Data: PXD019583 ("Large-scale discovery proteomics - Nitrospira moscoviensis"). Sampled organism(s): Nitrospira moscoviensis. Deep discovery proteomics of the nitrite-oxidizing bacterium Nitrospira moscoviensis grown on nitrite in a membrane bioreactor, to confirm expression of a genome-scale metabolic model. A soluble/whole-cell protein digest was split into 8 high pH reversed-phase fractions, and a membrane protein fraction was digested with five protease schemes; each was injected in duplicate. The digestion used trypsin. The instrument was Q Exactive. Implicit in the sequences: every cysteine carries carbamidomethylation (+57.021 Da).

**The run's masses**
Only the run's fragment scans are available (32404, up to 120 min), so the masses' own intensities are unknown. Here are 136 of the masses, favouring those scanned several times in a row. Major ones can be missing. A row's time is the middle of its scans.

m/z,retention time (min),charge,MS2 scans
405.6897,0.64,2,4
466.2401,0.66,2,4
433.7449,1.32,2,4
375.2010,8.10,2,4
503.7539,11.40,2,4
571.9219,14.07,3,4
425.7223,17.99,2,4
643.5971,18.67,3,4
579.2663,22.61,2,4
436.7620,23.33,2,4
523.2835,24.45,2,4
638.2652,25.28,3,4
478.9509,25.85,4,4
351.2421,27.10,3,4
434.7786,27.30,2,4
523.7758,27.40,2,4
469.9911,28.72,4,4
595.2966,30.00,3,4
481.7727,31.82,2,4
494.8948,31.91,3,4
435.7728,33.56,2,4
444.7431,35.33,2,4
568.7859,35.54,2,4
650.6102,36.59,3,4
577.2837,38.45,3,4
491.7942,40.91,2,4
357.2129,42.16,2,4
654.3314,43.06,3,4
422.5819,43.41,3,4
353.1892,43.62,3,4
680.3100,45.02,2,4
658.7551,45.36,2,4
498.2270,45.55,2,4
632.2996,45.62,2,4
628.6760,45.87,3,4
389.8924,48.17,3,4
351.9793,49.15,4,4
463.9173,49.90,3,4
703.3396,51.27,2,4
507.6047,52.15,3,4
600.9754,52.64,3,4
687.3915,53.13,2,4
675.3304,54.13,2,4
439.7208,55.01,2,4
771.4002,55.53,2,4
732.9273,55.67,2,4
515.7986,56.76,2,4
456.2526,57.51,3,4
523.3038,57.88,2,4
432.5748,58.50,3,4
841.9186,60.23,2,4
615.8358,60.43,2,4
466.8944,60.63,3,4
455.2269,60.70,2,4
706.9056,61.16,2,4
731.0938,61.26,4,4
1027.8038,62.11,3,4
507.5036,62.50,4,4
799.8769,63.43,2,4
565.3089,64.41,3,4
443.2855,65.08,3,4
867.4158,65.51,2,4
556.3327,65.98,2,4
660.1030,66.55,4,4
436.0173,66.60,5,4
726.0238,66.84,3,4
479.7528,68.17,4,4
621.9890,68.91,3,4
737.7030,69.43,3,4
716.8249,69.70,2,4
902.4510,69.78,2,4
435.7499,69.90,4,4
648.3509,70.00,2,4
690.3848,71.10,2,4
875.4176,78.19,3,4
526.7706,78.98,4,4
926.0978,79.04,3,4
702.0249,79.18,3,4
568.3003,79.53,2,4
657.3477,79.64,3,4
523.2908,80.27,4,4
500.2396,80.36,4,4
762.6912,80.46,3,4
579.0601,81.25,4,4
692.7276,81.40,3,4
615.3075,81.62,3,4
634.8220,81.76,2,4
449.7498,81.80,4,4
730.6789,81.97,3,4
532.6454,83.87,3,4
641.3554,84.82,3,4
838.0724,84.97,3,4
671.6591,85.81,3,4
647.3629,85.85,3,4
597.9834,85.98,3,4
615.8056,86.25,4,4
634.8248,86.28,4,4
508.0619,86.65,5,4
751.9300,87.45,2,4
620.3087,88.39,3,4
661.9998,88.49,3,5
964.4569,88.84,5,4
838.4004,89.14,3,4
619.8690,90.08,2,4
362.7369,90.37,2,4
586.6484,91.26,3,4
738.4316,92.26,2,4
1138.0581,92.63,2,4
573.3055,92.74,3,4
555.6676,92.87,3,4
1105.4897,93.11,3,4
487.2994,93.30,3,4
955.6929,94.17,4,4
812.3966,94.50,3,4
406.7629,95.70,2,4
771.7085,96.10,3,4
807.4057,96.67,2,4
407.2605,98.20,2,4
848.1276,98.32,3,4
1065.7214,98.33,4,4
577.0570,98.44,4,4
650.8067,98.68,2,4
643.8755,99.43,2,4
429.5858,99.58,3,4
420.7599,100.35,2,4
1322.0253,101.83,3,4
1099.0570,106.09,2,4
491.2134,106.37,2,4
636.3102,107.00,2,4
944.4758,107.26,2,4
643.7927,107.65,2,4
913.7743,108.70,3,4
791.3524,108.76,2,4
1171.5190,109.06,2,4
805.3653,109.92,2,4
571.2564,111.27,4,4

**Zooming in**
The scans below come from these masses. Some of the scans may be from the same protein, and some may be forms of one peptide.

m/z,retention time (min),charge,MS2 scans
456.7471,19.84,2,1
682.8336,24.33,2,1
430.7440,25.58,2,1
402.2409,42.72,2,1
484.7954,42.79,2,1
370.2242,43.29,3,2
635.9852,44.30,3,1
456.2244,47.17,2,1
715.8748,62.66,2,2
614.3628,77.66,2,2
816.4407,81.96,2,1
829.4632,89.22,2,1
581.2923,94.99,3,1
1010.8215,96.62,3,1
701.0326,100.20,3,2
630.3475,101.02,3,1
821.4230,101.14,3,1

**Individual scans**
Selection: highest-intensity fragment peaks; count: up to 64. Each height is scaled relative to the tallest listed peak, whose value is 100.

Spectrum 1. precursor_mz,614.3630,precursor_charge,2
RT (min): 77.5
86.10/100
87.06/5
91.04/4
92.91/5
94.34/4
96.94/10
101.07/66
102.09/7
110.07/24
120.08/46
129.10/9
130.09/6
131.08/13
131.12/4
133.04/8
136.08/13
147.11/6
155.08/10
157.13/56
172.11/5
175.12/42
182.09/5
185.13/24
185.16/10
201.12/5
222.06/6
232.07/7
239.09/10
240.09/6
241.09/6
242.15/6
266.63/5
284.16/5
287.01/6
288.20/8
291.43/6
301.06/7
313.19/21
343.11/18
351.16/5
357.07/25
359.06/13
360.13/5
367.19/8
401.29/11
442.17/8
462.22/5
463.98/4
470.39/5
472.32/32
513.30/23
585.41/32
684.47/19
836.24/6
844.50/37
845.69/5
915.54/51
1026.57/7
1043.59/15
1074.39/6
What it could be:
1) ALQACVLALIR (99%)
From: Phosphoribosylformylglycinamidine synthase subunit PurL (purL, A0A0K2G9U4)
Peak labels: y1 (175.12), y2 (288.20), y3 (401.29), y4 (472.32), y5 (585.41), y6 (684.47), y7 (844.50), y8 (915.54), b2 (185.13), b3 (313.19), y9-NH3 (1026.57), b4-NH3 (367.19), a2 (157.13), internal-AC (232.07), internal-LQ (242.15), imm L/I (86.10), imm Q (101.07), imm C(cam) (133.04)

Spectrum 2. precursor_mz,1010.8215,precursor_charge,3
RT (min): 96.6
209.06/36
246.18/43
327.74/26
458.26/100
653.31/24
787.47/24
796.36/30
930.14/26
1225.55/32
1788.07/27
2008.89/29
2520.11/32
What it could be:
1) YERPYSPPAYQDMLTALNYDALPDVK (60%)
From: Phosphoribosylformylglycinamidine synthase subunit PurL (purL, A0A0K2G9U4), if the peptide is right
Peak labels: y2 (246.18), y4 (458.26), b6 (796.36)

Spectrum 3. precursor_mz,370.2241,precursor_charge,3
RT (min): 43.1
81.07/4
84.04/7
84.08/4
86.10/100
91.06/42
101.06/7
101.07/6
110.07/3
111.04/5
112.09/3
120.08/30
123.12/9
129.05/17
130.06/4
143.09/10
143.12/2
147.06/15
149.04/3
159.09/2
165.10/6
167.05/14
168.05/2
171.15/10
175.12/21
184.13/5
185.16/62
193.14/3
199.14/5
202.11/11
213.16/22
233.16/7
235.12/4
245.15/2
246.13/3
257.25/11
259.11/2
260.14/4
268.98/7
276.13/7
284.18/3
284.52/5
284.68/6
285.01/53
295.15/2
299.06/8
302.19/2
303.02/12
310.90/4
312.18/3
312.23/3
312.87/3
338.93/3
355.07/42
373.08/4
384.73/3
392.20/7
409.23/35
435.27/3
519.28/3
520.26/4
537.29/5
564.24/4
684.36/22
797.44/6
What it could be:
1) LVVLFQPHR (99%)
From: UDP-N-acetylmuramate--L-alanine ligase (murC, A0A0K2G878)
Peak labels: y1 (175.12), y2 (312.18), y3 (409.23), y4 (537.29), y5 (684.36), y6 (797.44), b2 (213.16), b3 (312.23), y2-NH3 (295.15), y3-NH3 (392.20), y4-H2O (519.28), y4-NH3 (520.26), a2 (185.16), internal-VV-CO (171.15), internal-VV (199.14), internal-PH (235.12), internal-FQ (276.13), imm Q-NH3 (84.04), imm L/I (86.10), imm Q (101.07), imm H (110.07), imm R-NH3 (112.09), imm F (120.08)

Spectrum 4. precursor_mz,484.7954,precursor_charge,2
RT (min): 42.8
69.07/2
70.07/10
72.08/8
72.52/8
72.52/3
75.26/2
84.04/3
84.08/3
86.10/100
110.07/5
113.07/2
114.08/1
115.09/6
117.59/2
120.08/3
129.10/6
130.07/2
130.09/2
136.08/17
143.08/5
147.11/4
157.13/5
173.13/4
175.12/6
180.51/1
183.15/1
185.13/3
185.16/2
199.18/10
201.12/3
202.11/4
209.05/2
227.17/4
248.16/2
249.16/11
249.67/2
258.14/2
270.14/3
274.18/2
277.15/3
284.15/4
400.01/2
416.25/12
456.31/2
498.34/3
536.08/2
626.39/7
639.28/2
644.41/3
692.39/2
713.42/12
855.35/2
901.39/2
What it could be:
1) AALSGAPLLR (99%)
From: Endonuclease MutS2 (mutS, A0A0K2GA17)
Peak labels: y1 (175.12), y4 (498.34), y6 (626.39), y7 (713.42), b2 (143.08), a2 (115.09), internal-AL-CO (157.13), internal-LS-CO (173.13), internal-AL (185.13), internal-LL-CO (199.18), internal-LS (201.12), internal-LL (227.17), internal-LSG (258.14), imm P (70.07), imm L/I (86.10)

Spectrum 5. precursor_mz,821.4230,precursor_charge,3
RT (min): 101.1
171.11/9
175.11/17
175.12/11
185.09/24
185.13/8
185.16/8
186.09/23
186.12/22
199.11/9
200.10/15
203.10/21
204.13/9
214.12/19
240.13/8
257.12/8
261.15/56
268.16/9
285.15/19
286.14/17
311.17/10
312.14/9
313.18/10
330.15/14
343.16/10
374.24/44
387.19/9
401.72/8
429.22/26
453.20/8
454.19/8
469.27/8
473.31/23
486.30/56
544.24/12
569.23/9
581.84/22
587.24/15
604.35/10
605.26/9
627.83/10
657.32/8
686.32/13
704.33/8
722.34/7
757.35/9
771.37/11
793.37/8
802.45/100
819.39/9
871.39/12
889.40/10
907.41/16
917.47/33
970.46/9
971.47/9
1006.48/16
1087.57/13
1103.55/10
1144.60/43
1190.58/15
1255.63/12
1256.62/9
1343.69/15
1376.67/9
What it could be:
1) TTTTSMVANVLAQGGLDPTMVIGGK (99%)
From: UDP-N-acetylmuramate--L-alanine ligase (murC, A0A0K2G878)
Peak labels: y2 (204.13), y3 (261.15), y4 (374.24), y5 (473.31), y6 (604.35), y8 (802.45), y8++ (401.72), y9 (917.47), y11 (1087.57), y12 (1144.60), y14 (1343.69), b2 (203.10), b7 (722.34), b8 (793.37), b9 (907.41), b10 (1006.48), y2-H2O (186.12), y13-NH3 (1255.63), y13-H2O++ (627.83), b2-H2O (185.09), b3-H2O (286.14), b4-H2O (387.19), b6-H2O (605.26), b7-H2O (704.33), b9-H2O (889.40), a2 (175.11), internal-VA (171.11), internal-LA (185.13), internal-AN (186.09), internal-PT (199.11), internal-AQ (200.10), internal-NV (214.12), internal-AQG (257.12), internal-VAN (285.15), internal-PTM-H2O (312.14), internal-LAQ (313.18), internal-PTM (330.15), internal-GGLD (343.16), internal-PTMV (429.22)

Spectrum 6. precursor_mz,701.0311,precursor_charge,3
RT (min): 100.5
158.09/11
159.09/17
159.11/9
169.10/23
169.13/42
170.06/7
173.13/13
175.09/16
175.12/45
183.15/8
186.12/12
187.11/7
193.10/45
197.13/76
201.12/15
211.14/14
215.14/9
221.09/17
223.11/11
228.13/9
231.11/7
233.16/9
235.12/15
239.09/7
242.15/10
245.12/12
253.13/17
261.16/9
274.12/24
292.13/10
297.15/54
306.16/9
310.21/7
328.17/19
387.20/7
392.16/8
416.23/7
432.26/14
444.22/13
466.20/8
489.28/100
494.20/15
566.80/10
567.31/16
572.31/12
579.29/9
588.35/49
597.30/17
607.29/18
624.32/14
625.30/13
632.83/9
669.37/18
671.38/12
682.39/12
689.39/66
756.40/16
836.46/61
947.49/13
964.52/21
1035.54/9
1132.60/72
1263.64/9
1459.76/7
What it could be: unidentified

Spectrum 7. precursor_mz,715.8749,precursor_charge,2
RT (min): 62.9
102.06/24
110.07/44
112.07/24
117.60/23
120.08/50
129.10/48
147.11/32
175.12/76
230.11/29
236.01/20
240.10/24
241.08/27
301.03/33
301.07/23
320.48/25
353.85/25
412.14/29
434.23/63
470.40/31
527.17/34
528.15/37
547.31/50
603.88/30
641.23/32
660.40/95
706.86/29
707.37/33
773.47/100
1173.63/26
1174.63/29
What it could be:
1) QEGDDIILLGTTR (99%)
From: Phosphoribosylformylglycinamidine synthase subunit PurL (purL, A0A0K2G9U4)
Peak labels: y1 (175.12), y4 (434.23), y5 (547.31), y6 (660.40), y7 (773.47), y11 (1173.63), b2-H2O (240.10), b2-NH3 (241.08), b4-H2O (412.14), b5-H2O (527.17), b5-NH3 (528.15), b6-NH3 (641.23), a2 (230.11), precursor-H2O++ (706.86), precursor-NH3++ (707.37), imm E (102.06), y11 iso1 (1174.63)

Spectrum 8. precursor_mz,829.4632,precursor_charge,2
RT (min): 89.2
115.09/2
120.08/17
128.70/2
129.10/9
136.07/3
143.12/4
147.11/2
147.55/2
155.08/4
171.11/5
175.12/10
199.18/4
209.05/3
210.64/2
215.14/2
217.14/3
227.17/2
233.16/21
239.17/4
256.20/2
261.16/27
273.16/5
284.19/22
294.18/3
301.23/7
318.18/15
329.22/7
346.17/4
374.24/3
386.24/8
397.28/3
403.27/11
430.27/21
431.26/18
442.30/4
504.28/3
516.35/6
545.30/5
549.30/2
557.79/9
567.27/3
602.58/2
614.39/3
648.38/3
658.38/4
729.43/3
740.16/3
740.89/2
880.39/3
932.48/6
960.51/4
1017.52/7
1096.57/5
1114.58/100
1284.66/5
What it could be:
1) LFLGIPGGSSALDIAAR (99%)
From: Endonuclease MutS2 (mutS, A0A0K2GA17)
Peak labels: y1 (175.12), y4 (430.27), y5 (545.30), y6 (658.38), y7 (729.43), y10 (960.51), y11 (1017.52), y12 (1114.58), y12++ (557.79), b2 (261.16), b3 (374.24), b4 (431.26), y12-H2O (1096.57), a2 (233.16), a4 (403.27), internal-LG-CO (143.12), internal-PG (155.08), internal-LG (171.11), internal-LGI (284.19), internal-FLG (318.18), imm F (120.08)

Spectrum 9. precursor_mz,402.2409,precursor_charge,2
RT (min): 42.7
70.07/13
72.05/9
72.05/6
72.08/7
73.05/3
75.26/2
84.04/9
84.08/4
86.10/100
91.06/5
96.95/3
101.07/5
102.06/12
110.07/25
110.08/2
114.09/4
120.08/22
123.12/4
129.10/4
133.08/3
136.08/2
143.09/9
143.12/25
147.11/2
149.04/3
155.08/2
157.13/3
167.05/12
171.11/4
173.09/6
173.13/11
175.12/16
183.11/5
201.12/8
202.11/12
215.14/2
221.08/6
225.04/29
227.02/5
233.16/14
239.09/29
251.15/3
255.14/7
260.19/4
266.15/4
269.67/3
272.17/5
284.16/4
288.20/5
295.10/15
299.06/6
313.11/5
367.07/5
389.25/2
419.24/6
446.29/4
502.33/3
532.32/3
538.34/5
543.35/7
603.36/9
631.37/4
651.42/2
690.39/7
What it could be:
1) LSALFPR (99%)
From: UDP-N-acetylmuramate--L-alanine ligase (murC, A0A0K2G878)
Peak labels: y1 (175.12), y2 (272.17), y3 (419.24), y5 (603.36), y6 (690.39), b2 (201.12), b5 (532.32), y2-NH3 (255.14), b2-H2O (183.11), a2 (173.13), imm P (70.07), imm L/I (86.10), imm F (120.08)

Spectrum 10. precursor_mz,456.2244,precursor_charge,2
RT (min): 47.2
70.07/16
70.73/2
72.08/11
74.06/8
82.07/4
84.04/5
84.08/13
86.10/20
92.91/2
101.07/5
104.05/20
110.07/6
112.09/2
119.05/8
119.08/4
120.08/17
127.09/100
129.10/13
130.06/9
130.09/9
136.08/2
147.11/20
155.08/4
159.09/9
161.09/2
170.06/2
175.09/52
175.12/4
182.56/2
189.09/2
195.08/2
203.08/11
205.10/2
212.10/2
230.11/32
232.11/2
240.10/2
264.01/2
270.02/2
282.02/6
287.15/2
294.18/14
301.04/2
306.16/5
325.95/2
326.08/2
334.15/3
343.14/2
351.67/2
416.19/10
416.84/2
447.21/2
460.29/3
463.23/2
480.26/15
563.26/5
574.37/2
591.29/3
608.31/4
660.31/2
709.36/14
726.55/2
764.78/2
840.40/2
What it could be:
1) AMTQWFK (99%)
From: Phosphoribosylformylglycinamidine synthase subunit PurL (purL, A0A0K2G9U4)
Peak labels: y1 (147.11), y2 (294.18), y3 (480.26), y4 (608.31), y5 (709.36), y6 (840.40), b2 (203.08), y1-H2O (129.10), y1-NH3 (130.09), y3-NH3 (463.23), y4-NH3 (591.29), a2 (175.09), internal-TQW (416.19), internal-TQWF (563.26), imm T (74.06), imm Q-NH3 (84.04), imm K-NH3 (84.08), imm Q (101.07), imm M (104.05), imm F (120.08), imm W (159.09)

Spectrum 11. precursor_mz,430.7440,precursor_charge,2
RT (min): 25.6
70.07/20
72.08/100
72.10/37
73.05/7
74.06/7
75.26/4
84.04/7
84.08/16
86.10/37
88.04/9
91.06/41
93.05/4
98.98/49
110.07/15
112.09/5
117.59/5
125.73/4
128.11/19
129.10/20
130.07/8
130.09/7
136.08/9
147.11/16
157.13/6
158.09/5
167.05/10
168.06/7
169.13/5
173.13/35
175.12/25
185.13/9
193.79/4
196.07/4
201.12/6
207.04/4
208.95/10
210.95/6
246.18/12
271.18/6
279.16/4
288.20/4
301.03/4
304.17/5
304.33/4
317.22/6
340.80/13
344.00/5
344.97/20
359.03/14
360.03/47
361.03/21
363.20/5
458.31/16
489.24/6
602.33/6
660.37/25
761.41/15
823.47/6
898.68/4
What it could be:
1) VTSDGLLR (99%)
From: Phosphoribosylformylglycinamidine synthase subunit PurL (purL, A0A0K2G9U4)
Peak labels: y1 (175.12), y2 (288.20), y4 (458.31), y6 (660.37), y7 (761.41), b2 (201.12), y1-NH3 (158.09), y2-NH3 (271.18), a2 (173.13), imm V (72.08), imm T (74.06), imm L/I (86.10), imm D (88.04), imm R-NH3 (112.09)

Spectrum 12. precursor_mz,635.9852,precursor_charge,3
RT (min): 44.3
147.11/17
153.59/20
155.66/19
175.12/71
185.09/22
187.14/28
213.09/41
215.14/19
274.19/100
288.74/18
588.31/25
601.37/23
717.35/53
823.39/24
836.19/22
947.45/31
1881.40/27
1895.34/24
What it could be:
1) RGSTSVETEEQTVIDVR (90%)
From: Endonuclease MutS2 (mutS, A0A0K2GA17)
Peak labels: y1 (175.12), y2 (274.19), y5 (601.37), b6 (588.31), b7 (717.35), b9 (947.45)

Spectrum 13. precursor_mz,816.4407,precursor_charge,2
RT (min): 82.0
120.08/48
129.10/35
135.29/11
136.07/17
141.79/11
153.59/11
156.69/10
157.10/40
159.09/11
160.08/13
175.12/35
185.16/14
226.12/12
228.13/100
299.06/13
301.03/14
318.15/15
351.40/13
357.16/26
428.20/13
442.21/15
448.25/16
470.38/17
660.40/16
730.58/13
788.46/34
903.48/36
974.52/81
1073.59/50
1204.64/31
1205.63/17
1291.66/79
What it could be:
1) VGAISMVADQLVTATR (99%)
From: Citrate transporter-like domain-containing protein (NITMOv2_2433, A0A0K2GD10)
Peak labels: y1 (175.12), y4 (448.25), y6 (660.40), y7 (788.46), y8 (903.48), y9 (974.52), y10 (1073.59), y11 (1204.64), y12 (1291.66), b2 (157.10), b3 (228.13), a2 (129.10), internal-SMV (318.15)

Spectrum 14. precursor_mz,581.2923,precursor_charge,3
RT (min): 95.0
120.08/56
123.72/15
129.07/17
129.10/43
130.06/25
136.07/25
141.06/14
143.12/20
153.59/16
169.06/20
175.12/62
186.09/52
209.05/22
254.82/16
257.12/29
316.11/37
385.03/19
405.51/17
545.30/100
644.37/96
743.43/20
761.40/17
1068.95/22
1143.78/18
What it could be:
1) GQAADEALDQVVAALDR (90%)
From: Endonuclease MutS2 (mutS, A0A0K2GA17)
Peak labels: y1 (175.12), y5 (545.30), y6 (644.37), y7 (743.43), b2 (186.09), b3 (257.12), b2-NH3 (169.06), internal-ADE (316.11)

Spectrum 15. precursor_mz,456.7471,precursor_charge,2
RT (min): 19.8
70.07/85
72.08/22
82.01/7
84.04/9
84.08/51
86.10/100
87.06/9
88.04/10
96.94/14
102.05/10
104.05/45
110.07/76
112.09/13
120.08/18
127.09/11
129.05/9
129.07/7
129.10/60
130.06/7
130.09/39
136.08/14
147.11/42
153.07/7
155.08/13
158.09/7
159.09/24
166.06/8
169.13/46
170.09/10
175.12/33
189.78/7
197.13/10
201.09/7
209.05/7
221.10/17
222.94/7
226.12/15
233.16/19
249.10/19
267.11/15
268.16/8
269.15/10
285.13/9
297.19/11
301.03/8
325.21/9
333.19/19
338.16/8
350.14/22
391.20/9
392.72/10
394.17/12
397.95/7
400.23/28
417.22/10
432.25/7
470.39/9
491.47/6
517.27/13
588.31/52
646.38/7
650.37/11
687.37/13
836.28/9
What it could be:
1) AGPVALNDR (99%)
From: Endonuclease MutS2 (mutS, A0A0K2GA17)
Peak labels: y1 (175.12), y4 (517.27), y5 (588.31), y6 (687.37), y7++ (392.72), b2 (129.07), b3 (226.12), y1-NH3 (158.09), internal-PVA (268.16), imm P (70.07), imm V (72.08), imm L/I (86.10), imm N (87.06), imm D (88.04), imm R-NH3 (112.09)

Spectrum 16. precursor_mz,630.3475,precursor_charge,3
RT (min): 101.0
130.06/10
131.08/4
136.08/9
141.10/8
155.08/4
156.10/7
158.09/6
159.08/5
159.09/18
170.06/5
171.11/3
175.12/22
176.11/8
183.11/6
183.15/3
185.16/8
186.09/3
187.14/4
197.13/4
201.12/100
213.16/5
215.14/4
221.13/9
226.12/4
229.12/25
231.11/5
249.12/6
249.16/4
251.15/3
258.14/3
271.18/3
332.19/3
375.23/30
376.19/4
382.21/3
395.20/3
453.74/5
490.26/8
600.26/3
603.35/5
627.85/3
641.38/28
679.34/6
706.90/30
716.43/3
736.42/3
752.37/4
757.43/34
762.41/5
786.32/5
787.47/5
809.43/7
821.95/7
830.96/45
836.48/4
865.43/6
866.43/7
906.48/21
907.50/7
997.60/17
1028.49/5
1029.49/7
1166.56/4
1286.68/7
What it could be:
1) DIFTMGARPIALLDSLR (99%)
From: Phosphoribosylformylglycinamidine synthase subunit PurL (purL, A0A0K2G9U4)
Peak labels: y1 (175.12), y3 (375.23), y4 (490.26), y5 (603.35), y6 (716.43), y7 (787.47), y9 (997.60), y12++ (641.38), y13++ (706.90), y14++ (757.43), y15++ (830.96), b2 (229.12), b3 (376.19), b12 (1286.68), y1-NH3 (158.09), y2-NH3 (271.18), y15-H2O++ (821.95), a2 (201.12), internal-FT-CO (221.13), internal-FT-H2O (231.11), internal-FT (249.12)
Probable co-eluting peptide: GTWDFLHYWANVGYR, charge 3, m/z 628.96; its peaks: b2 (159.08), y3 (395.20), y6 (679.34), y7 (865.43), y8 (1028.49)

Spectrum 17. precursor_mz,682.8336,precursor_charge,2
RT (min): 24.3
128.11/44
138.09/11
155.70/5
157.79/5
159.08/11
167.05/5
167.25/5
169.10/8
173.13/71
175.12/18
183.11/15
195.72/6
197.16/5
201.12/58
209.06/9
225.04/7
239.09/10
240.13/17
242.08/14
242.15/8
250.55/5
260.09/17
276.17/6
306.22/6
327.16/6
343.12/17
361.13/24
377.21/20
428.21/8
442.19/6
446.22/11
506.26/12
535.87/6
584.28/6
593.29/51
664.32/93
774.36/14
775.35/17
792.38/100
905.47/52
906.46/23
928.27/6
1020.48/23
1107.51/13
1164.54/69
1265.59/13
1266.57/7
What it could be:
1) VTGSDLQASETTR (99%)
From: UDP-N-acetylmuramate--L-alanine ligase (murC, A0A0K2G878)
Peak labels: y1 (175.12), y2 (276.17), y3 (377.21), y4 (506.26), y5 (593.29), y6 (664.32), y7 (792.38), y8 (905.47), y10 (1107.51), y11 (1164.54), y12 (1265.59), b2 (201.12), y7-H2O (774.36), y7-NH3 (775.35), b2-H2O (183.11), b3-H2O (240.13), b4-H2O (327.16), b5-H2O (442.19), a2 (173.13), internal-TG (159.08), internal-GSD-H2O (242.08), internal-LQ (242.15), internal-GSD (260.09), internal-TGSD (361.13), internal-DLQA (428.21)

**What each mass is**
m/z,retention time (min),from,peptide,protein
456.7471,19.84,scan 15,AGPVALNDR,mutS
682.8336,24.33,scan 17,VTGSDLQASETTR,murC
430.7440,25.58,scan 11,VTSDGLLR,purL
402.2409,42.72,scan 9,LSALFPR,murC
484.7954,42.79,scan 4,AALSGAPLLR,mutS
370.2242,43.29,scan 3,LVVLFQPHR,murC
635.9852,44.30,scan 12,RGSTSVETEEQTVIDVR,mutS
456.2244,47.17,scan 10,AMTQWFK,purL
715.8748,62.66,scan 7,QEGDDIILLGTTR,purL
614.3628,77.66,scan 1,ALQACVLALIR,purL
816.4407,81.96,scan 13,VGAISMVADQLVTATR,Citrate transporter-like domain-containing protein (A0A0K2GD10)
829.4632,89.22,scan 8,LFLGIPGGSSALDIAAR,mutS
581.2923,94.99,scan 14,GQAADEALDQVVAALDR,mutS
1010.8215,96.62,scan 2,YERPYSPPAYQDMLTALNYDALPDVK (uncertain),"purL, if the peptide is right"
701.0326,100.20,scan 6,unassigned,-
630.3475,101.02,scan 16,DIFTMGARPIALLDSLR,purL
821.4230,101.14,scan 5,TTTTSMVANVLAQGGLDPTMVIGGK,murC

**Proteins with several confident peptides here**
- Scans 1, 7, 10, 11 and 16: 5 peptides of Phosphoribosylformylglycinamidine synthase subunit PurL (purL, A0A0K2G9U4). These scans cover residues 112-128, 341-348, 559-578 and 608-618 of its 743 residues. Scan 2 may belong here too.
- Scans 3, 5, 9 and 17: 4 peptides of UDP-N-acetylmuramate--L-alanine ligase (murC, A0A0K2G878). These scans cover residues 68-80, 153-177, 257-263 and 391-399 of its 499 residues.
- Scans 4, 8, 12, 14 and 15: 5 peptides of Endonuclease MutS2 (mutS, A0A0K2GA17). These scans cover residues 301-309, 503-519 and 721-764 of its 809 residues.